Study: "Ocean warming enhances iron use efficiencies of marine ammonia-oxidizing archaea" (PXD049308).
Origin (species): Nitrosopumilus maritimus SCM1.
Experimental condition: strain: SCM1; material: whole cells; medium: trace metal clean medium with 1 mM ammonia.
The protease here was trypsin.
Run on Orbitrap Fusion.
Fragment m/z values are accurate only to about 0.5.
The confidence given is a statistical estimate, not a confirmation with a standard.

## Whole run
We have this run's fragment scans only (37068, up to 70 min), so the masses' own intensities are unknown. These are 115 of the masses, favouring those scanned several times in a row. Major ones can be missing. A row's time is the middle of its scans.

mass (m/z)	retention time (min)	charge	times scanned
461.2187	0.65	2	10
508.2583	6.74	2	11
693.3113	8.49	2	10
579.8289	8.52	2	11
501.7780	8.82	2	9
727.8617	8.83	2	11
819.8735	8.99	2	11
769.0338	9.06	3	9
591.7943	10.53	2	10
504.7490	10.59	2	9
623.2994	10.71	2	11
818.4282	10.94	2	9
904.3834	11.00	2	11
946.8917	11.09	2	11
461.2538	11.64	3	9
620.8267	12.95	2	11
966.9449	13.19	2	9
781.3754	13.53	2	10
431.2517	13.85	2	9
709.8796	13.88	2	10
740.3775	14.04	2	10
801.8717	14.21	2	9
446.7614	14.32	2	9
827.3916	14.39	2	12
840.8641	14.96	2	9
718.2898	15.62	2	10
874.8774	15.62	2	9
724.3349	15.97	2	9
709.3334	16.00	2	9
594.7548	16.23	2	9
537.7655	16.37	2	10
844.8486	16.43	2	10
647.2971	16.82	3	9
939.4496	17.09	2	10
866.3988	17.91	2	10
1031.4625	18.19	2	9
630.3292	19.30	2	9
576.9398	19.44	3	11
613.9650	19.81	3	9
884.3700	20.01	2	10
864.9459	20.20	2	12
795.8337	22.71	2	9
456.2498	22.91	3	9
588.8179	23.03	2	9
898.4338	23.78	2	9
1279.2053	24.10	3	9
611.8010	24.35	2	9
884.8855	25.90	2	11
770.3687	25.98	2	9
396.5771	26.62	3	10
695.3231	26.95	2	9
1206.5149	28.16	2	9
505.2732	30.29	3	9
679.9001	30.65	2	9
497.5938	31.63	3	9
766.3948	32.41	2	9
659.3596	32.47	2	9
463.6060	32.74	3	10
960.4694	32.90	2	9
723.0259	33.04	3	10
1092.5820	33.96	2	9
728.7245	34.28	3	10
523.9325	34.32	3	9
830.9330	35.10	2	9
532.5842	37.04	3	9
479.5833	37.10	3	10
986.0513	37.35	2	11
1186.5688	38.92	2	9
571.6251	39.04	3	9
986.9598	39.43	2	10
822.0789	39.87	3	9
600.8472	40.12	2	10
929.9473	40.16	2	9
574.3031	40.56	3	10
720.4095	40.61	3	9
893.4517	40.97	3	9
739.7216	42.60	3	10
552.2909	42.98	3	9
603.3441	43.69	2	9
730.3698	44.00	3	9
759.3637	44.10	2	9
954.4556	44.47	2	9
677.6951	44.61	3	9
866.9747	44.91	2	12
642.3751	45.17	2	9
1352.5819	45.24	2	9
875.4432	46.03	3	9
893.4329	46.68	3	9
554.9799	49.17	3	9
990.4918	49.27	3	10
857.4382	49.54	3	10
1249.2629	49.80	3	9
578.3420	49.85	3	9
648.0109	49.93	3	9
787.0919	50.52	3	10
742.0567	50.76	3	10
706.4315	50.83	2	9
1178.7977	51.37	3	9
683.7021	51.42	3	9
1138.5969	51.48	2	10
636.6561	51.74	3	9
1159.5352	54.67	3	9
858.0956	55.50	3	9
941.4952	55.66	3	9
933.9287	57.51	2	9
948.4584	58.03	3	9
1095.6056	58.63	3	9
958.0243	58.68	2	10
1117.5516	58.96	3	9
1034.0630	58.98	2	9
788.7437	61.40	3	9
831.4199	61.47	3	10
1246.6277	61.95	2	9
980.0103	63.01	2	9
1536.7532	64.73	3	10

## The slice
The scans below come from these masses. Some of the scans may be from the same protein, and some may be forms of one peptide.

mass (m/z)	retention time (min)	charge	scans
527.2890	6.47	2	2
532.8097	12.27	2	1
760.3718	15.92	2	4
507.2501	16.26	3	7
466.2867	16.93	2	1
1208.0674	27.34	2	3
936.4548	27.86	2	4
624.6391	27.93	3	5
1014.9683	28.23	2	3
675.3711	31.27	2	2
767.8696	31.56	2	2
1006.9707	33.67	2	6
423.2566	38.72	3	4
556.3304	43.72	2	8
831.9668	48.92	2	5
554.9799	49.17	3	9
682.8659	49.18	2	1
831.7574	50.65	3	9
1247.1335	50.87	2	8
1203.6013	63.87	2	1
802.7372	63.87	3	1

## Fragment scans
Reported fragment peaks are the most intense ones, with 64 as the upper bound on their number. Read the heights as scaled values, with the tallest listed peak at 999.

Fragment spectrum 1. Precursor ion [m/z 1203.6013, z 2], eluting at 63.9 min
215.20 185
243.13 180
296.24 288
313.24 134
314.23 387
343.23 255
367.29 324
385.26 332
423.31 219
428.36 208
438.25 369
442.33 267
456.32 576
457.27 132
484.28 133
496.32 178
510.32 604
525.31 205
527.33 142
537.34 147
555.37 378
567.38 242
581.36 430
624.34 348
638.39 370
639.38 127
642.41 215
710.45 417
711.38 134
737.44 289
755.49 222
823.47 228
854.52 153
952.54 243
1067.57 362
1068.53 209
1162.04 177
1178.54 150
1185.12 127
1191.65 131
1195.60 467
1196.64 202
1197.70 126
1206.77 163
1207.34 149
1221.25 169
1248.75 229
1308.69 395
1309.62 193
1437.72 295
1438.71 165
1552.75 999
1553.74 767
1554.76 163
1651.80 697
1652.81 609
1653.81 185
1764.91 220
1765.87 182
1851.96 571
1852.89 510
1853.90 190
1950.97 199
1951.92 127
Peak annotations: 423.31 = y3 +FEK, 510.32 = y4 +S, 581.36 = y5 +A, 710.45 = y6 +E, 823.47 = y7 +L, 952.54 = y8 +E, 1067.57 = y9 +D, 1195.60 = y10 +Q, 1308.69 = y11 +L, 1437.72 = y12 +E, 1552.75 = y13 +D, 1651.80 = y14 +V, 1764.91 = y15 +L, 1851.96 = y16 +S, 1950.97 = y17 +V, 243.13 = b2 +EI, 314.23 = b3 +A, 385.26 = b4 +A, 456.32 = b5 +A, 555.37 = b6 +V, 642.41 = b7 +S, 755.49 = b8 +L, 854.52 = b9 +V, 1178.54 = y10-NH3, 296.24 = b3-H2O, 367.29 = b4-H2O, 438.25 = b5-H2O, 537.34 = b6-H2O, 624.34 = b7-H2O, 737.44 = b8-H2O, 215.20 = a2, 428.36 = a5, 527.33 = a6, 457.27 = b5 13C, 711.38 = y6 13C, 1068.53 = y9 13C, 1196.64 = y10 13C, 1309.62 = y11 13C, 1438.71 = y12 13C, 1553.74 = y13 13C, 1652.81 = y14 13C, 1765.87 = y15 13C, 1852.89 = y16 13C, 1951.92 = y17 13C
Matches: {"EIAAAVSLVDELQDELEASFEK": "secure"}

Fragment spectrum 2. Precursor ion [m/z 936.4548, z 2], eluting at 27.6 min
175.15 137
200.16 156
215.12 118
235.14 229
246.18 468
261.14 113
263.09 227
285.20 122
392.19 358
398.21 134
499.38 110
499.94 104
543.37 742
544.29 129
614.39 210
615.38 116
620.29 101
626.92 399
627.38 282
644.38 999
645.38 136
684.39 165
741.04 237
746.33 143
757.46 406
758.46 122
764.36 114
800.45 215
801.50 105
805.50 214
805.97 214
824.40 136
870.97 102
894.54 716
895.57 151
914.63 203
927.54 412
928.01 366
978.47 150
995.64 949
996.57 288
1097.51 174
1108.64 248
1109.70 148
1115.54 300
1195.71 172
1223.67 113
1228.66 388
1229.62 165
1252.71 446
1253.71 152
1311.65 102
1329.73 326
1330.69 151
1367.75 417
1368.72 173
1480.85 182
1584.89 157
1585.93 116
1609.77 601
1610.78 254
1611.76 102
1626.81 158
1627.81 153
Peak annotations: 175.15 = y1 +R, 246.18 = y2 +A, 543.37 = y5 +PAE, 644.38 = y6 +T, 757.46 = y7 +I, 894.54 = y8 +H, 995.64 = y9 +T, 1108.64 = y10 +I, 1195.71 = y11 +S, 1252.71 = y12 +G, 626.92 = y12 2+, 1367.75 = y13 +D, 684.39 = y13 2+, 1480.85 = y14 +L, 741.04 = y14 2+, 1609.77 = y15 +E, 805.50 = y15 2+, 870.97 = y16 2+ +M, 263.09 = b2 +MM, 392.19 = b3 +E, 620.29 = b5 +LD, 764.36 = b7 +GS, 978.47 = b9 +IT, 1115.54 = b10 +H, 1228.66 = b11 +I, 1329.73 = b12 +T, 1626.81 = b15 +PAE, 746.33 = b7-H2O, 1097.51 = b10-H2O, 1311.65 = b12-H2O, 235.14 = a2, 927.54 = precursor-H2O 2+, 544.29 = y5 13C, 645.38 = y6 13C, 758.46 = y7 13C, 895.57 = y8 13C, 996.57 = y9 13C, 1109.70 = y10 13C, 1229.62 = b11 13C, 1253.71 = y12 13C, 1330.69 = b12 13C, 1368.72 = y13 13C, 1610.78 = y15 13C, 1627.81 = b15 13C
Matches: {"MMELDGSITHITPAEAR": "secure"}

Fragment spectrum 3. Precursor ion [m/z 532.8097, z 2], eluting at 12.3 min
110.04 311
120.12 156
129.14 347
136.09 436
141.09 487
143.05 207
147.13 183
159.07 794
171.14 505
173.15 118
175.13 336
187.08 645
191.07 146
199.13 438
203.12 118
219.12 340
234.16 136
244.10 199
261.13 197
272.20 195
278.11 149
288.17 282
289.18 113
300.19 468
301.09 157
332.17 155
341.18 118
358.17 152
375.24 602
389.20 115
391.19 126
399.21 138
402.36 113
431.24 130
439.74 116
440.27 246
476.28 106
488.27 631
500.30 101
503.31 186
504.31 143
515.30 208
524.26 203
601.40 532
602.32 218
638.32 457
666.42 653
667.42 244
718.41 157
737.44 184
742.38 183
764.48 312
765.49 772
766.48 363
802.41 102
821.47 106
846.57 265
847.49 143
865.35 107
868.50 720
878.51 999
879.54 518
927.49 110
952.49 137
Peak annotations: 175.13 = y1 +R, 503.31 = y4 +ISK, 666.42 = y5 +Y, 765.49 = y6 +V, 878.51 = y7 +I, 187.08 = b2 +DA, 300.19 = b3 +I, 399.21 = b4 +V, 159.07 = a2, 272.20 = a3, 136.09 = imm. Y, 667.42 = y5 13C, 766.48 = y6 13C, 879.54 = y7 13C
Matches: {"DAIVYISKR": "secure"}

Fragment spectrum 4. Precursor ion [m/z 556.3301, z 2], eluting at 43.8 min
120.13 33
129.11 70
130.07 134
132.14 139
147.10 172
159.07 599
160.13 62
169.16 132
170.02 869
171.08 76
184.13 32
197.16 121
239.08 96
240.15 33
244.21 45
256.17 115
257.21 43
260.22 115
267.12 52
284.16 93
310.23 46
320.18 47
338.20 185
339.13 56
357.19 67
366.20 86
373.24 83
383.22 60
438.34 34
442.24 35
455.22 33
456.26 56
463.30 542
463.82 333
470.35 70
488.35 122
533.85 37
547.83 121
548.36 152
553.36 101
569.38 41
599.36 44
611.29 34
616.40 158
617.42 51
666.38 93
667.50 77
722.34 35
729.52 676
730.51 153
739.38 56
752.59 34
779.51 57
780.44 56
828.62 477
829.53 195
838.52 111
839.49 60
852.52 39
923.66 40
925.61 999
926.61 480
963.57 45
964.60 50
Peak annotations: 147.10 = y1 +K, 260.22 = y2 +L, 373.24 = y3 +I, 488.35 = y4 +D, 616.40 = y5 +Q, 729.52 = y6 +I, 828.62 = y7 +V, 925.61 = y8 +P, 463.30 = y8 2+, 284.16 = b2 +WP, 383.22 = b3 +V, 739.38 = b6 +IQD, 852.52 = b7 +I, 129.11 = y1-H2O, 130.07 = y1-NH3, 470.35 = y4-H2O, 599.36 = y5-NH3, 366.20 = b3-NH3, 722.34 = b6-NH3, 256.17 = a2, 617.42 = y5 13C, 730.51 = y6 13C, 829.53 = y7 13C, 926.61 = y8 13C
Matches: {"WPVIQDILK": "secure"}

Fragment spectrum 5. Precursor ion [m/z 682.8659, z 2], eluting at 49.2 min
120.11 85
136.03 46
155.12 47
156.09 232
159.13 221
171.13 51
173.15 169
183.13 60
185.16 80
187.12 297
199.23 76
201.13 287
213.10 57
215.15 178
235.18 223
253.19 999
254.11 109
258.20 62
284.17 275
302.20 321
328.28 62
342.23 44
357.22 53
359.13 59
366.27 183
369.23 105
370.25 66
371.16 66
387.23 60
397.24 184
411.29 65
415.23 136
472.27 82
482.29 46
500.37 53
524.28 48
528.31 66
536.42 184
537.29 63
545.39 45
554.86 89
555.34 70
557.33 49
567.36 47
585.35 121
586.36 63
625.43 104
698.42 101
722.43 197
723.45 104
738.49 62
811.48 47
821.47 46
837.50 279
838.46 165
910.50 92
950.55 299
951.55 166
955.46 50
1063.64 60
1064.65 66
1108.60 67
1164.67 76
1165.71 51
Peak annotations: 156.09 = y1 +H, 253.19 = y2 +P, 366.27 = y3 +L, 536.42 = y5 +GL, 722.43 = y6 +W, 837.50 = y7 +D, 950.55 = y8 +L, 1063.64 = y9 +L, 1164.67 = y10 +T, 201.13 = b2 +AE, 302.20 = b3 +T, 415.23 = b4 +L, 528.31 = b5 +L, 235.18 = y2-H2O, 183.13 = b2-H2O, 284.17 = b3-H2O, 397.24 = b4-H2O, 625.43 = b6-H2O, 811.48 = b7-H2O, 173.15 = a2, 387.23 = a4, 500.37 = a5, 159.13 = imm. W, 537.29 = y5 13C, 723.45 = y6 13C, 838.46 = y7 13C, 951.55 = y8 13C, 1165.71 = y10 13C
Matches: {"AETLLDWGLLPH": "secure"}

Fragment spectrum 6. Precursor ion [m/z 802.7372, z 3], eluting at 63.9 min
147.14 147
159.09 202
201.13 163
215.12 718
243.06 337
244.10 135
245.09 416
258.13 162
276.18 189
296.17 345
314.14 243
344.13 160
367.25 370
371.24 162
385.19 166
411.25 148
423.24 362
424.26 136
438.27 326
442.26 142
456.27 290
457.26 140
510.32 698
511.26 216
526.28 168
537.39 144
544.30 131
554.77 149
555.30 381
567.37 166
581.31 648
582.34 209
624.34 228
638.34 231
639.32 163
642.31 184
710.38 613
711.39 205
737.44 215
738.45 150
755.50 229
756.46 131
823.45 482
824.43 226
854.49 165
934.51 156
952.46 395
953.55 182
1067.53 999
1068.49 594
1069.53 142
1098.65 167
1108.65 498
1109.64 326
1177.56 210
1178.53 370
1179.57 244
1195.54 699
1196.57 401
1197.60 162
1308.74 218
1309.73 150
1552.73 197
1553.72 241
Same neutral mass as scan 1, at another charge and at about the same time. Recurring here: that scan's y5, y6, y7, y8, y9, y10, y11 and y13.
Peak annotations: 147.14 = y1 +K, 276.18 = y2 +E, 423.24 = y3 +F, 510.32 = y4 +S, 581.31 = y5 +A, 710.38 = y6 +E, 823.45 = y7 +L, 952.46 = y8 +E, 1067.53 = y9 +D, 1195.54 = y10 +Q, 1308.74 = y11 +L, 1552.73 = y13 +DE, 243.06 = b2 +EI, 314.14 = b3 +A, 385.19 = b4 +A, 456.27 = b5 +A, 555.30 = b6 +V, 642.31 = b7 +S, 755.50 = b8 +L, 854.49 = b9 +V, 1098.65 = b11 +DE, 258.13 = y2-H2O, 934.51 = y8-H2O, 1177.56 = y10-H2O, 1178.53 = y10-NH3, 296.17 = b3-H2O, 367.25 = b4-H2O, 438.27 = b5-H2O, 537.39 = b6-H2O, 624.34 = b7-H2O, 737.44 = b8-H2O, 215.12 = a2, 424.26 = y3 13C, 511.26 = y4 13C, 582.34 = y5 13C, 711.39 = y6 13C, 756.46 = b8 13C, 824.43 = y7 13C, 953.55 = y8 13C, 1068.49 = y9 13C, 1179.57 = y10-NH3 13C, 1196.57 = y10 13C, 1309.73 = y11 13C
Matches: {"EIAAAVSLVDELQDELEASFEK": "secure"}

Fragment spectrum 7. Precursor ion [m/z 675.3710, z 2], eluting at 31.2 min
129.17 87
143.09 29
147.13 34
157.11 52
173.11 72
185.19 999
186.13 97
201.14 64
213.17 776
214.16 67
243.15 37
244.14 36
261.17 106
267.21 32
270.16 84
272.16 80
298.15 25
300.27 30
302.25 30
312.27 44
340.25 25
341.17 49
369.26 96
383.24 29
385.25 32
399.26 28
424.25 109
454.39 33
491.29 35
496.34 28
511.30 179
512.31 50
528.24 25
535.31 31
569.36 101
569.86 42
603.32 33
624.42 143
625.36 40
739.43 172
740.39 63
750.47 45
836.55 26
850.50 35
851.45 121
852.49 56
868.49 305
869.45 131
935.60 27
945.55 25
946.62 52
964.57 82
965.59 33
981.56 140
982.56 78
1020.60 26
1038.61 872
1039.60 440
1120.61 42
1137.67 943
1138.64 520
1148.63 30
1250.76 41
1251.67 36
Peak annotations: 147.13 = y1 +K, 261.17 = y2 +N, 424.25 = y3 +Y, 511.30 = y4 +S, 624.42 = y5 +L, 739.43 = y6 +D, 868.49 = y7 +E, 981.56 = y8 +L, 491.29 = y8 2+, 1038.61 = y9 +G, 1137.67 = y10 +V, 569.36 = y10 2+, 1250.76 = y11 +I, 213.17 = b2 +VI, 312.27 = b3 +V, 369.26 = b4 +G, 129.17 = y1-H2O, 243.15 = y2-H2O, 850.50 = y7-H2O, 851.45 = y7-NH3, 964.57 = y8-NH3, 1020.60 = y9-H2O, 1120.61 = y10-NH3, 185.19 = a2, 454.39 = a5, 512.31 = y4 13C, 625.36 = y5 13C, 740.39 = y6 13C, 852.49 = y7-NH3 13C, 869.45 = y7 13C, 965.59 = y8-NH3 13C, 982.56 = y8 13C, 1039.60 = y9 13C, 1138.64 = y10 13C, 1251.67 = y11 13C
Matches: {"VIVGLEDLSYNK": "secure"}

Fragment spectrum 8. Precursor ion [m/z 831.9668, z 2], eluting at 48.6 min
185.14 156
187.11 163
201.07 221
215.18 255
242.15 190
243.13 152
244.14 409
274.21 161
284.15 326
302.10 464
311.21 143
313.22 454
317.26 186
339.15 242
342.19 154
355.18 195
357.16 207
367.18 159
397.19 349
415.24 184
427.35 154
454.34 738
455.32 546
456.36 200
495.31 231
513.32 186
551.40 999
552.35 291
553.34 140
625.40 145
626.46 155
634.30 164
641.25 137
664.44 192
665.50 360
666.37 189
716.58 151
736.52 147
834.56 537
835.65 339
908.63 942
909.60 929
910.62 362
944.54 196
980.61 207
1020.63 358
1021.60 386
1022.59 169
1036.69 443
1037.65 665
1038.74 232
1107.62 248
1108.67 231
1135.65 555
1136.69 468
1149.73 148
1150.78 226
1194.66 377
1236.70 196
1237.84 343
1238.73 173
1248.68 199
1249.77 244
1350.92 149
Against scan 5, this peptide measures about 298.20 Da heavier. The peaks in common include that scan's b2, b3 and b4. Moved by the same mass: scan 5's y1 to 454.34 (y4 here), y2 to 551.40 (y5 here), y3 to 664.44 (y6 here), y5 to 834.56 (y8 here), y6 to 1020.63 (y9 here).
Peak annotations: 317.26 = y3 +LGK, 454.34 = y4 +H, 551.40 = y5 +P, 664.44 = y6 +L, 834.56 = y8 +GL, 1020.63 = y9 +W, 1135.65 = y10 +D, 1248.68 = y11 +L, 201.07 = b2 +AE, 302.10 = b3 +T, 415.24 = b4 +L, 187.11 = y2-NH3, 284.15 = b3-H2O, 397.19 = b4-H2O, 274.21 = a3, 552.35 = y5 13C, 835.65 = y8 13C, 1136.69 = y10 13C
Matches: {"AETLLDWGLLPHLGK": "secure"}

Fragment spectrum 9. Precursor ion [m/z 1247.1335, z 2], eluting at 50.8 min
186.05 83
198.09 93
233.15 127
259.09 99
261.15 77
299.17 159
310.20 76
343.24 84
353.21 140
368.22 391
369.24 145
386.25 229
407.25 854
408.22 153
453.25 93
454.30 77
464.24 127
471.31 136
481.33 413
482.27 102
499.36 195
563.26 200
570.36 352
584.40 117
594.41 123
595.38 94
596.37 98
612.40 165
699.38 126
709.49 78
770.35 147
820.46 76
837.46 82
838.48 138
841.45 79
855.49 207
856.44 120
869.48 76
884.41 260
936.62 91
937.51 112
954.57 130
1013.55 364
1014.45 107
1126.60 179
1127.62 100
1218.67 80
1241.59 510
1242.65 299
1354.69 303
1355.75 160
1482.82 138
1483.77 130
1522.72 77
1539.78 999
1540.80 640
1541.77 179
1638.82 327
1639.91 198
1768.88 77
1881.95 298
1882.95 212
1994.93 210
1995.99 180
Peak annotations: 310.20 = y2 +YK, 407.25 = y3 +P, 570.36 = y4 +Y, 699.38 = y5 +E, 770.35 = y6 +A, 884.41 = y7 +N, 1013.55 = y8 +E, 1126.60 = y9 +I, 1241.59 = y10 +D, 1354.69 = y11 +I, 1482.82 = y12 +Q, 1539.78 = y13 +G, 1638.82 = y14 +V, 1881.95 = y16 +NE, 1994.93 = y17 +I, 1218.67 = y21 2+, 299.17 = b3 +GLQ, 386.25 = b4 +S, 499.36 = b5 +I, 612.40 = b6 +I, 855.49 = b8 +NE, 954.57 = b9 +V, 1522.72 = y13-NH3, 368.22 = b4-H2O, 481.33 = b5-H2O, 594.41 = b6-H2O, 709.49 = b7-NH3, 837.46 = b8-H2O, 838.48 = b8-NH3, 936.62 = b9-H2O, 937.51 = b9-NH3, 471.31 = a5, 584.40 = a6, 408.22 = y3 13C, 856.44 = b8 13C, 1014.45 = y8 13C, 1127.62 = y9 13C, 1242.65 = y10 13C, 1355.75 = y11 13C, 1483.77 = y12 13C, 1540.80 = y13 13C, 1639.91 = y14 13C, 1882.95 = y16 13C, 1995.99 = y17 13C
Matches: {"GLQSIINEVGQIDIENAEYPYK": "secure"}

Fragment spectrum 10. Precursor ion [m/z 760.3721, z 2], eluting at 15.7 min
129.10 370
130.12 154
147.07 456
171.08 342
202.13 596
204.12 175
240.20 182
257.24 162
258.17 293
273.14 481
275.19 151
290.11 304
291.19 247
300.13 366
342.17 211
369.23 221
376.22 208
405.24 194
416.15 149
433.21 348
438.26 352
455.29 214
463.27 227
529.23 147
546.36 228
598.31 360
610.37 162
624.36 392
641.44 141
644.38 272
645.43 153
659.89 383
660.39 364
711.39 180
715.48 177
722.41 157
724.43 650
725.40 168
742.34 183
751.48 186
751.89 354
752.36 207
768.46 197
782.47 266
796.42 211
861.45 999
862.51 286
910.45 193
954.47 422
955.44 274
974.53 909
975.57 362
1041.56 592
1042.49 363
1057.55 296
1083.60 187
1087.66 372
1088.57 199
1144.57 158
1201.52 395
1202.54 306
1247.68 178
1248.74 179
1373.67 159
Peak annotations: 147.07 = y1 +K, 275.19 = y2 +Q, 376.22 = y3 +T, 463.27 = y4 +S, 610.37 = y5 +F, 724.43 = y6 +N, 861.45 = y7 +H, 974.53 = y8 +L, 1087.66 = y9 +I, 1247.68 = y10 +C[+57.0215], 624.36 = y10 2+, 659.89 = y11 2+ +A, 202.13 = b2 +SN, 273.14 = b3 +A, 433.21 = b4 +C[+57.0215], 546.36 = b5 +I, 796.42 = b7 +LH, 910.45 = b8 +N, 1057.55 = b9 +F, 1144.57 = b10 +S, 1373.67 = b12 +TQ, 129.10 = y1-H2O, 257.24 = y2-H2O, 258.17 = y2-NH3, 416.15 = b4-NH3, 529.23 = b5-NH3, 641.44 = b6-H2O, 405.24 = a4, 768.46 = a7, 751.48 = precursor-H2O 2+, 725.40 = y6 13C, 862.51 = y7 13C, 975.57 = y8 13C, 1088.57 = y9 13C
Matches: {"SNAC[+57.0215]ILHNFSTQK": "secure"}

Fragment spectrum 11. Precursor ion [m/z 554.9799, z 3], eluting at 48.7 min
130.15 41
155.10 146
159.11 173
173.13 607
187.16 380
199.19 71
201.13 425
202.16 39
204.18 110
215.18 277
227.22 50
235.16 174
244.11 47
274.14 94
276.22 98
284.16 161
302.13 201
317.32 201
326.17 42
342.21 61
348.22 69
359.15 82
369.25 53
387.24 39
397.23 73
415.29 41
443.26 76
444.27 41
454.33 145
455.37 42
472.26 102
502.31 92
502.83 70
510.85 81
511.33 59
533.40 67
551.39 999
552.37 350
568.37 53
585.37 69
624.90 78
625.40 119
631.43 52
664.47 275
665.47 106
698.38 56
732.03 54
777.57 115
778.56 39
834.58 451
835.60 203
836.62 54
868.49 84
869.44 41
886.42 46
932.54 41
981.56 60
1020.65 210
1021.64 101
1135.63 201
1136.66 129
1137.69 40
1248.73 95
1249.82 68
The same neutral mass as scan 8, at another charge and at about the same time. Recurring here: scan 8's y3, y4, y5, y6, y8, y9, y10 and y11.
Peak annotations: 204.18 = y2 +GK, 317.32 = y3 +L, 454.33 = y4 +H, 551.39 = y5 +P, 276.22 = y5 2+, 664.47 = y6 +L, 777.57 = y7 +L, 834.58 = y8 +G, 1020.65 = y9 +W, 510.85 = y9 2+, 1135.63 = y10 +D, 568.37 = y10 2+, 1248.73 = y11 +L, 624.90 = y11 2+, 732.03 = y13 2+ +TL, 201.13 = b2 +AE, 302.13 = b3 +T, 415.29 = b4 +L, 886.42 = b8, 130.15 = y1-NH3, 187.16 = y2-NH3, 533.40 = y5-H2O, 284.16 = b3-H2O, 397.23 = b4-H2O, 868.49 = b8-H2O, 981.56 = b9-H2O, 173.13 = a2, 274.14 = a3, 387.24 = a4, 159.11 = imm. W, 455.37 = y4 13C, 552.37 = y5 13C, 665.47 = y6 13C, 778.56 = y7 13C, 835.60 = y8 13C, 869.44 = b8-H2O 13C, 1021.64 = y9 13C, 1136.66 = y10 13C, 1249.82 = y11 13C
Matches: {"AETLLDWGLLPHLGK": "secure"}

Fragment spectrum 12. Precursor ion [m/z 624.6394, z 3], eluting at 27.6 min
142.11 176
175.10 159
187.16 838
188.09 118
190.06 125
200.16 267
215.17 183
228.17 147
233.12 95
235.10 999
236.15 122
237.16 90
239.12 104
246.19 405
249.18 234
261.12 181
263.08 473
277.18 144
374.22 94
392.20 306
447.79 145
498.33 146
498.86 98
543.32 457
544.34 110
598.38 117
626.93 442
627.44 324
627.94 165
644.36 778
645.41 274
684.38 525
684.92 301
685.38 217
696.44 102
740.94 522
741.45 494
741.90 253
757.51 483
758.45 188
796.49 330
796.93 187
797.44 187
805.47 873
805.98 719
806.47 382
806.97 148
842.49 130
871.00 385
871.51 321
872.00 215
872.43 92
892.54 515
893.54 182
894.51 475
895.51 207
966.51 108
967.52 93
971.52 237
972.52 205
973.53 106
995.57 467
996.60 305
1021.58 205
The same neutral mass as scan 2, in a different charge state and at about the same time. The peaks in common include that scan's y7, y8, y9, y12 2+, y13 2+, y14 2+, y15 2+ and y16 2+.
Peak annotations: 175.10 = y1 +R, 246.19 = y2 +A, 543.32 = y5 +PAE, 644.36 = y6 +T, 757.51 = y7 +I, 894.51 = y8 +H, 447.79 = y8 2+, 995.57 = y9 +T, 498.33 = y9 2+, 598.38 = y11 2+ +SI, 626.93 = y12 2+ +G, 684.38 = y13 2+ +D, 740.94 = y14 2+ +L, 805.47 = y15 2+ +E, 871.00 = y16 2+ +M, 263.08 = b2 +MM, 392.20 = b3 +E, 228.17 = y2-H2O, 235.10 = a2, 544.34 = y5 13C, 645.41 = y6 13C, 758.45 = y7 13C, 895.51 = y8 13C, 996.60 = y9 13C
Matches: {"MMELDGSITHITPAEAR": "secure"}

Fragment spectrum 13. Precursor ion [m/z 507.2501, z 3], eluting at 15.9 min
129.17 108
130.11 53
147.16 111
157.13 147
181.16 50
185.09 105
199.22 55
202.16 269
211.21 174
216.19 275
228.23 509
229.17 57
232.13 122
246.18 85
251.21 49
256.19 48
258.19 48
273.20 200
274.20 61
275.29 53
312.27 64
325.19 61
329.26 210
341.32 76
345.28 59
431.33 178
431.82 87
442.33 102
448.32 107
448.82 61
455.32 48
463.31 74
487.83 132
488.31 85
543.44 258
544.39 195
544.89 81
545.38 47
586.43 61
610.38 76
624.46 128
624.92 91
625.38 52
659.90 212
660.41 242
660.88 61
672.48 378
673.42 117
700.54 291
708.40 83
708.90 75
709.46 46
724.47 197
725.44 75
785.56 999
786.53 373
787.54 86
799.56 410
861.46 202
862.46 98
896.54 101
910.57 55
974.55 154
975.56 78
The same neutral mass as scan 10, at another charge and at about the same time. Recurring here: that scan's y1, y4, y5, y6, y7, y8, y10 2+ and y11 2+.
Peak annotations: 147.16 = y1 +K, 463.31 = y4 +STQ, 610.38 = y5 +F, 724.47 = y6 +N, 861.46 = y7 +H, 431.33 = y7 2+, 974.55 = y8 +L, 487.83 = y8 2+, 624.46 = y10 2+ +C[+57.0215]I, 659.90 = y11 2+ +A, 202.16 = b2 +SN, 273.20 = b3 +A, 910.57 = b8, 129.17 = y1-H2O, 258.19 = y2-NH3, 185.09 = b2-NH3, 256.19 = b3-NH3, 725.44 = y6 13C, 862.46 = y7 13C, 975.56 = y8 13C
Matches: {"SNAC[+57.0215]ILHNFSTQK": "secure"}

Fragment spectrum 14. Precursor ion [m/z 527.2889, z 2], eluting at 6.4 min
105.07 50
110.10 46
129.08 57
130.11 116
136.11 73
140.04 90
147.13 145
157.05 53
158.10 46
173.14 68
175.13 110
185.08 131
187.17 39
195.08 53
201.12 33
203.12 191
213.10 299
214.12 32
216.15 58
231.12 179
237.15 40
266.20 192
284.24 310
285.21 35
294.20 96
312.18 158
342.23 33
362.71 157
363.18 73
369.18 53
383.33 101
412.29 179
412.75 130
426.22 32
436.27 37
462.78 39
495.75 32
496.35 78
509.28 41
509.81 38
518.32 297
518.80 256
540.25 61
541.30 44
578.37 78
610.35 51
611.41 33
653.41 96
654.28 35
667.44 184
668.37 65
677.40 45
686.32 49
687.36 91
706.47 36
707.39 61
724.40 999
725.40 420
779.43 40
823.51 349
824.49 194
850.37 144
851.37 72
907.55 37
Peak annotations: 147.13 = y1 +K, 284.24 = y2 +H, 383.33 = y3 +V, 496.35 = y4 +I, 610.35 = y5 +N, 667.44 = y6 +G, 724.40 = y7 +G, 362.71 = y7 2+, 823.51 = y8 +V, 412.29 = y8 2+, 462.78 = y9 2+ +T, 231.12 = b2 +ET, 129.08 = y1-H2O, 130.11 = y1-NH3, 266.20 = y2-H2O, 706.47 = y7-H2O, 707.39 = y7-NH3, 213.10 = b2-H2O, 312.18 = b3-H2O, 369.18 = b4-H2O, 426.22 = b5-H2O, 540.25 = b6-H2O, 653.41 = b7-H2O, 203.12 = a2, 518.32 = precursor-H2O 2+, 110.10 = imm. H, 668.37 = y6 13C, 725.40 = y7 13C, 824.49 = y8 13C
Matches: {"ETVGGNIVHK": "secure"}

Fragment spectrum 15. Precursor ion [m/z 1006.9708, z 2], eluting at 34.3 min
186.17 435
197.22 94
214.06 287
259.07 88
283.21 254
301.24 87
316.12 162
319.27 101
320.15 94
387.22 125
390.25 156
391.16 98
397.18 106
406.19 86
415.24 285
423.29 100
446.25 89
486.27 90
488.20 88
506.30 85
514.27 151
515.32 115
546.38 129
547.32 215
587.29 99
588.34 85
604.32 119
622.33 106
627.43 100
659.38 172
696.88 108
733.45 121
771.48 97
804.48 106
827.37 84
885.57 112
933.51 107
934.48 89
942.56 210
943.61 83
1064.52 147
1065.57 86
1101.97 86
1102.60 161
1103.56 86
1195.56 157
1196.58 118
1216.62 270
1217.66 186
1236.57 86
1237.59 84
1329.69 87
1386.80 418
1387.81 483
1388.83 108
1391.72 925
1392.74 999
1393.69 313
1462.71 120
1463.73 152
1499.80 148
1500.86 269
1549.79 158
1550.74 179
Peak annotations: 319.27 = y3 +DGK, 547.32 = y5 +VE, 733.45 = y7 +SV, 804.48 = y8 +A, 933.51 = y9 +E, 1064.52 = y10 +M, 1195.56 = y11 +M, 1391.72 = y13 +PV, 1462.71 = y14 +A, 1549.79 = y15 +S, 214.06 = b2 +NV, 301.24 = b3 +S, 622.33 = b6 +YSA, 197.22 = b2-NH3, 283.21 = b3-H2O, 446.25 = b4-H2O, 604.32 = b6-H2O, 186.17 = a2, 1065.57 = y10 13C, 1196.58 = y11 13C, 1392.74 = y13 13C, 1550.74 = y15 13C
Matches: {"NVSYSAPVMMEASVVEDGK": "secure"}

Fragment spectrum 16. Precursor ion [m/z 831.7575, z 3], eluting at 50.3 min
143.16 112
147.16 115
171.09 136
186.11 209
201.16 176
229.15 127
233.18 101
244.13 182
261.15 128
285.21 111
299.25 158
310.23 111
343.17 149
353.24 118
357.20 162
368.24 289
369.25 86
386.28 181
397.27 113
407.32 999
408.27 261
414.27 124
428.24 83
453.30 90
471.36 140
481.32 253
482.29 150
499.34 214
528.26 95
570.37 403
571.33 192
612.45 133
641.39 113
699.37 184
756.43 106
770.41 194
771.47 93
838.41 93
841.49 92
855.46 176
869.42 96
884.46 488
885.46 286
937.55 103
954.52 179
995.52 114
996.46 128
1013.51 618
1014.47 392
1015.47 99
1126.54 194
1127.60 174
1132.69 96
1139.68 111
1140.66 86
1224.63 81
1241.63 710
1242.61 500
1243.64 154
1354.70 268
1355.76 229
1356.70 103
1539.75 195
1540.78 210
Same neutral mass as scan 9, at another charge and at about the same time. Shared peaks include that scan's y5, y6, y7, y8, y9, y10, y11 and y13.
Peak annotations: 147.16 = y1 +K, 310.23 = y2 +Y, 407.32 = y3 +P, 570.37 = y4 +Y, 699.37 = y5 +E, 770.41 = y6 +A, 884.46 = y7 +N, 1013.51 = y8 +E, 1126.54 = y9 +I, 1241.63 = y10 +D, 1354.70 = y11 +I, 1539.75 = y13 +GQ, 171.09 = b2 +GL, 299.25 = b3 +Q, 386.28 = b4 +S, 499.34 = b5 +I, 612.45 = b6 +I, 855.46 = b8 +NE, 954.52 = b9 +V, 1139.68 = b11 +GQ, 995.52 = y8-H2O, 996.46 = y8-NH3, 1224.63 = y10-NH3, 368.24 = b4-H2O, 481.32 = b5-H2O, 838.41 = b8-NH3, 937.55 = b9-NH3, 143.16 = a2, 471.36 = a5, 408.27 = y3 13C, 571.33 = y4 13C, 771.47 = y6 13C, 885.46 = y7 13C, 1014.47 = y8 13C, 1127.60 = y9 13C, 1140.66 = b11 13C, 1242.61 = y10 13C, 1355.76 = y11 13C, 1540.78 = y13 13C
Matches: {"GLQSIINEVGQIDIENAEYPYK": "secure"}

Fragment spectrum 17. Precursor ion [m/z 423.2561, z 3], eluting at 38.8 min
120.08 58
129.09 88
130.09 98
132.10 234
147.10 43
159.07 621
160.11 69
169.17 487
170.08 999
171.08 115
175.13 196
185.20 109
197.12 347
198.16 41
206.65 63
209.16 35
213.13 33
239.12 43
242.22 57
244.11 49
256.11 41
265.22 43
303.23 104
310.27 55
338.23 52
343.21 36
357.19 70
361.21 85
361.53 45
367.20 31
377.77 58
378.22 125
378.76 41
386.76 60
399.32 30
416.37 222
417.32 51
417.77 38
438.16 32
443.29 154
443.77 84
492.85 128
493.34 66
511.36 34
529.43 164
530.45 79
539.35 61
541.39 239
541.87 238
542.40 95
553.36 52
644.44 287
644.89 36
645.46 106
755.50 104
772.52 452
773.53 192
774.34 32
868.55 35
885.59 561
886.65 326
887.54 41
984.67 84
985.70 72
Relative to scan 4, this peptide measures about 156.10 Da heavier. Shifted by that mass: that scan's y1 to 303.23 (y2 here), y2 to 416.37 (y3 here), y3 to 529.43 (y4 here), y4 to 644.44 (y5 here), y5 to 772.52 (y6 here).
Peak annotations: 175.13 = y1 +R, 303.23 = y2 +K, 416.37 = y3 +L, 529.43 = y4 +I, 265.22 = y4 2+, 644.44 = y5 +D, 772.52 = y6 +Q, 386.76 = y6 2+, 885.59 = y7 +I, 443.29 = y7 2+, 984.67 = y8 +V, 492.85 = y8 2+, 541.39 = y9 2+ +P, 399.32 = y3-NH3, 511.36 = y4-H2O, 755.50 = y6-NH3, 377.77 = y6-H2O 2+, 868.55 = y7-NH3, 256.11 = a2, 361.21 = b6-H2O 2+ or y9 3+, 159.07 = imm. W, 417.32 = y3 13C, 773.53 = y6 13C, 886.65 = y7 13C
Matches: {"WPVIQDILKR": "secure"}

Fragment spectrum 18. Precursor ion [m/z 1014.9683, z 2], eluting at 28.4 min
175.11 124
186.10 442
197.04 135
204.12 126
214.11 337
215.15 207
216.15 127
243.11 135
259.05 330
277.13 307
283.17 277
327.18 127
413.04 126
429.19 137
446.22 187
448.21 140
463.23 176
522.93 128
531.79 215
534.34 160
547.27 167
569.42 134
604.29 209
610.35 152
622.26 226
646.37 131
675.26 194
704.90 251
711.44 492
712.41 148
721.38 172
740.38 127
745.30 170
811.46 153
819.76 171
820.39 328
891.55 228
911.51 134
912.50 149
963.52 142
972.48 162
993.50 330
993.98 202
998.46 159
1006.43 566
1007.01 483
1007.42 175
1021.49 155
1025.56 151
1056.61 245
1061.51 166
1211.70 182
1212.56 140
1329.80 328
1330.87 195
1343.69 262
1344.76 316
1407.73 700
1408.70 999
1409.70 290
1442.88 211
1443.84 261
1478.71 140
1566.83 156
Compared with scan 15, this peptide measures about 15.99 Da heavier. Shared peaks include that scan's b2, b6 and y5. Moved by the same mass: scan 15's y11 to 1211.70, y13 to 1407.73, y14 to 1478.71.
Peak annotations: 204.12 = y2 +GK, 448.21 = y4 +ED, 547.27 = y5 +V, 646.37 = y6 +V, 1211.70 = y11, 1407.73 = y13 +PV, 1478.71 = y14 +A, 214.11 = b2 +NV, 622.26 = b6, 197.04 = b2-NH3, 283.17 = b3-H2O, 446.22 = b4-H2O, 534.34 = b5-NH3, 604.29 = b6-H2O, 186.10 = a2, 1006.43 = precursor-H2O 2+, 1212.56 = y11 13C
Matches: {"NVSYSAPVMM[+15.9949]EASVVEDGK": "uncertain", "NVSYSAPVM[+15.9949]MEASVVEDGK": "outside chance"}

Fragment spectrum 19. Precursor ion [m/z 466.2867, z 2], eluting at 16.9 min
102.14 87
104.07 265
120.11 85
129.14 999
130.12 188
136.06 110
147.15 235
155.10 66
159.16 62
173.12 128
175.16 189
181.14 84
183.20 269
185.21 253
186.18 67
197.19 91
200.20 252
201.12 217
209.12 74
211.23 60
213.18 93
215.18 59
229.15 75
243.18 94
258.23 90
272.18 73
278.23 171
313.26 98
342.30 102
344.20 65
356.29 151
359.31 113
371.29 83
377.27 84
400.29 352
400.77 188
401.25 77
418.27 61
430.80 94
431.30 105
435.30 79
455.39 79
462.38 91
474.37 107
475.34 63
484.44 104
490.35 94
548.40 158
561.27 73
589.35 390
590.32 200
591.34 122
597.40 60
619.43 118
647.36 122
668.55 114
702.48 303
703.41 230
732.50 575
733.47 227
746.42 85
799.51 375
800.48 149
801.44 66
Peak annotations: 147.15 = y1 +K, 278.23 = y2 +M, 377.27 = y3 +V, 490.35 = y4 +L, 619.43 = y5 +E, 732.50 = y6 +L, 430.80 = y7 2+ +K, 200.20 = b2 +AK, 313.26 = b3 +L, 129.14 = y1-H2O, 359.31 = y3-H2O, 183.20 = b2-NH3, 104.07 = imm. M, 733.47 = y6 13C
Matches: {"AKLELVMK": "secure"}

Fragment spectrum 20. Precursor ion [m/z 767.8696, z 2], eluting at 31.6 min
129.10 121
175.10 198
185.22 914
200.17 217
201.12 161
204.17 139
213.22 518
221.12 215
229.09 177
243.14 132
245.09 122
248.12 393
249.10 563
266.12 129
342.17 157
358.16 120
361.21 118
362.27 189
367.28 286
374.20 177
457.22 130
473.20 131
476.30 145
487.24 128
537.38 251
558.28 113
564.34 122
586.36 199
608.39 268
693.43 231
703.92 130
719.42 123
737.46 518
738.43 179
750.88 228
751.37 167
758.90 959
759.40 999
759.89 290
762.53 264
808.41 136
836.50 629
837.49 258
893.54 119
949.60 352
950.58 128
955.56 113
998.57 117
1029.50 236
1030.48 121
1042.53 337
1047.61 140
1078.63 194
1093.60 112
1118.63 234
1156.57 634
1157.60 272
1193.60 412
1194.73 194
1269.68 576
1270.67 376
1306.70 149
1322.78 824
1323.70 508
Peak annotations: 175.10 = y1 +R, 564.34 = y4 +FLE, 693.43 = y5 +E, 808.41 = y6 +D, 955.56 = y7 +F, 1042.53 = y8 +S, 1156.57 = y9 +N, 1269.68 = y10 +L, 703.92 = y11 2+ +H, 266.12 = b2 +QH, 1118.63 = b9, 248.12 = b2-H2O, 249.10 = b2-NH3, 361.21 = b3-H2O, 362.27 = b3-NH3, 476.30 = b4-NH3, 758.90 = precursor-H2O 2+, 1157.60 = y9 13C, 1270.67 = y10 13C
Matches: {"QHLNSFDEFLER": "secure"}

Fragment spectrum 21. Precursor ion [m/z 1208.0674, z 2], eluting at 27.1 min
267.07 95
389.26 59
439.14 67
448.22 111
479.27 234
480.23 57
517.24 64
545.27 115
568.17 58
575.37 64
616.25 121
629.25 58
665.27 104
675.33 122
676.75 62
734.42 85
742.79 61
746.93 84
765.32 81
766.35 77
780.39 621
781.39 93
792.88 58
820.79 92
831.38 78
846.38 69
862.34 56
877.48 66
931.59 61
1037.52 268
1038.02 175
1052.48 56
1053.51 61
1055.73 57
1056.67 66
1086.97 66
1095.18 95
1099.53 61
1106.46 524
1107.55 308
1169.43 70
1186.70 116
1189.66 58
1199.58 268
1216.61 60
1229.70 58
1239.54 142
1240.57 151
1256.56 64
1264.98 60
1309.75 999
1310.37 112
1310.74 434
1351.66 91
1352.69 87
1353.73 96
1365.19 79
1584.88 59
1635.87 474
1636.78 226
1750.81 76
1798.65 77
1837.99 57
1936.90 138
Peak annotations: 448.22 = y4, 675.33 = y6 +IN, 1309.75 = y12, 1635.87 = y15 +PND, 1750.81 = y16 +D, 1936.90 = y18 +GE, 1037.52 = y19 2+ +H, 479.27 = b4, 665.27 = b6 +GE, 780.39 = b7 +D, 877.48 = b8 +P, 1106.46 = b10 +ND, 1056.67 = b20 2+, 545.27 = y5-NH3, 931.59 = y17-H2O 2+, 480.23 = b4 13C, 781.39 = b7 13C, 1107.55 = b10 13C, 1636.78 = y15 13C
Matches: {"LVEHGEDPNDPGGYFIINGSER": "probable"}

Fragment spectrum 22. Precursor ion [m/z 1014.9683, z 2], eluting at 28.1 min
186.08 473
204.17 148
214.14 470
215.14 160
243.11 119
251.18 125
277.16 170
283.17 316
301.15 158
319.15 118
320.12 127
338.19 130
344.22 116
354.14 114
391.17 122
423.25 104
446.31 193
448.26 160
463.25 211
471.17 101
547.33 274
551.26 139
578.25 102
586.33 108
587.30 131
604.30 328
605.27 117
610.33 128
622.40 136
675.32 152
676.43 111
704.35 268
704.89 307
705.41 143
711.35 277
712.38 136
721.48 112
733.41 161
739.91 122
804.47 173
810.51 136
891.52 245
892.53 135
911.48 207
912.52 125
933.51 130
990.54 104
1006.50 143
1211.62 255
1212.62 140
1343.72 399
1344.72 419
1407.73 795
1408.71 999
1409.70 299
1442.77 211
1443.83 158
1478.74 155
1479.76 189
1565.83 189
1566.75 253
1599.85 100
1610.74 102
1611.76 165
Against scan 15, this peptide measures about 15.99 Da heavier. Recurring here: that scan's b2, b3, b6, y3, y5, y7, y8 and y9. Shifted by that mass: scan 15's y11 to 1211.62, y13 to 1407.73, y14 to 1478.74, y15 to 1565.83.
Peak annotations: 204.17 = y2 +GK, 319.15 = y3 +D, 448.26 = y4 +E, 547.33 = y5 +V, 733.41 = y7 +SV, 804.47 = y8 +A, 933.51 = y9 +E, 1211.62 = y11 +MM[+15.9949], 1407.73 = y13 +PV, 704.35 = y13 2+, 1478.74 = y14 +A, 739.91 = y14 2+, 1565.83 = y15 +S, 214.14 = b2 +NV, 301.15 = b3 +S, 551.26 = b5 +YS, 622.40 = b6 +A, 283.17 = b3-H2O, 446.31 = b4-H2O, 604.30 = b6-H2O, 186.08 = a2 or y2-H2O, 1212.62 = y11 13C
Matches: {"NVSYSAPVMM[+15.9949]EASVVEDGK": "uncertain", "NVSYSAPVM[+15.9949]MEASVVEDGK": "uncertain"}

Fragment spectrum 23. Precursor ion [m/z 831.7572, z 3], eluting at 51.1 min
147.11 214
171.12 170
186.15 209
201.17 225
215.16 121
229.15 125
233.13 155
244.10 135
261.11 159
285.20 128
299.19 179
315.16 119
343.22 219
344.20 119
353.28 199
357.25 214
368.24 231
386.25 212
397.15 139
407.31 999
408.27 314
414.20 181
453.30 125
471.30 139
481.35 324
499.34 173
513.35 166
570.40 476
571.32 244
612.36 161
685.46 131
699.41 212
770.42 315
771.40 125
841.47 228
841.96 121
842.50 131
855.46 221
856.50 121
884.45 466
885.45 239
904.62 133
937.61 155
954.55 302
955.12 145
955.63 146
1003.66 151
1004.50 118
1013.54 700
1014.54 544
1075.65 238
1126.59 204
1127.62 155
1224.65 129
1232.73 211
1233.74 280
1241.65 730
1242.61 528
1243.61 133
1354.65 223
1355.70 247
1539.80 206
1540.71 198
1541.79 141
Same precursor as scan 16. The peaks in common include scan 16's y5, y6, y7, y8, y9, y10, y11 and y13.
Peak annotations: 147.11 = y1 +K, 407.31 = y3 +PY, 699.41 = y5 +EY, 770.42 = y6 +A, 884.45 = y7 +N, 1013.54 = y8 +E, 1126.59 = y9 +I, 1241.65 = y10 +D, 1354.65 = y11 +I, 1539.80 = y13 +GQ, 171.12 = b2 +GL, 299.19 = b3 +Q, 386.25 = b4 +S, 499.34 = b5 +I, 612.36 = b6 +I, 855.46 = b8 +NE, 954.55 = b9 +V, 368.24 = b4-H2O, 481.35 = b5-H2O, 937.61 = b9-NH3, 471.30 = a5, 570.40 = y4 or b11 2+, 408.27 = y3 13C, 771.40 = y6 13C, 856.50 = b8 13C, 885.45 = y7 13C, 1014.54 = y8 13C, 1127.62 = y9 13C, 1242.61 = y10 13C, 1540.71 = y13 13C
Matches: {"GLQSIINEVGQIDIENAEYPYK": "secure"}

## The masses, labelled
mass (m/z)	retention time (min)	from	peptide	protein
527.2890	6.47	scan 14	ETVGGNIVHK	DNA-directed RNA polymerase subunit beta (A9A459)
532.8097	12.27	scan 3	DAIVYISKR	DNA-directed RNA polymerase subunit beta (A9A459)
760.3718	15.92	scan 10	SNAC[+57.0215]ILHNFSTQK	DNA-directed RNA polymerase subunit beta (A9A459)
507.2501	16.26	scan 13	SNAC[+57.0215]ILHNFSTQK	DNA-directed RNA polymerase subunit beta (A9A459)
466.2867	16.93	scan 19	AKLELVMK	DNA-directed RNA polymerase subunit beta (A9A459)
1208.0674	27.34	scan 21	LVEHGEDPNDPGGYFIINGSER	DNA-directed RNA polymerase subunit beta (A9A459)
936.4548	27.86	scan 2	MMELDGSITHITPAEAR	DNA-directed RNA polymerase subunit beta (A9A459)
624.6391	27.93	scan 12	MMELDGSITHITPAEAR	DNA-directed RNA polymerase subunit beta (A9A459)
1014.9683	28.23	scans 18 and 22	NVSYSAPVMM[+15.9949]EASVVEDGK (site uncertain)	DNA-directed RNA polymerase subunit beta (A9A459)
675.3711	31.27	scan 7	VIVGLEDLSYNK	DNA-directed RNA polymerase subunit beta (A9A459)
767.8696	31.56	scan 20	QHLNSFDEFLER	DNA-directed RNA polymerase subunit beta (A9A459)
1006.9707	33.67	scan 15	NVSYSAPVMMEASVVEDGK	DNA-directed RNA polymerase subunit beta (A9A459)
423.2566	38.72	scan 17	WPVIQDILKR	DNA-directed RNA polymerase subunit beta (A9A459)
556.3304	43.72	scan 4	WPVIQDILK	DNA-directed RNA polymerase subunit beta (A9A459)
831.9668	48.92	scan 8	AETLLDWGLLPHLGK	DNA-directed RNA polymerase subunit beta (A9A459)
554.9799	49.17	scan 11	AETLLDWGLLPHLGK	DNA-directed RNA polymerase subunit beta (A9A459)
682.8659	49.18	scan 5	AETLLDWGLLPH	DNA-directed RNA polymerase subunit beta (A9A459)
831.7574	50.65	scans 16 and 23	GLQSIINEVGQIDIENAEYPYK	DNA-directed RNA polymerase subunit beta (A9A459)
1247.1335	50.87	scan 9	GLQSIINEVGQIDIENAEYPYK	DNA-directed RNA polymerase subunit beta (A9A459)
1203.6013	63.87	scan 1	EIAAAVSLVDELQDELEASFEK	DNA-directed RNA polymerase subunit beta (A9A459)
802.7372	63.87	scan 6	EIAAAVSLVDELQDELEASFEK	DNA-directed RNA polymerase subunit beta (A9A459)

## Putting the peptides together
- Scans 1, 2, 3, 4, 5, 6, 7, 8, 9, 10, 11, 12, 13, 14, 15, 16, 17, 18, 19, 20, 21, 22 and 23: 15 peptides of DNA-directed RNA polymerase subunit beta (Nmar_0347, A9A459). These scans cover residues 9-18, 24-57, 70-86, 89-107, 125-171, 177-186, 198-205, 237-258, 267-275 and 289-303 of its 1115 residues.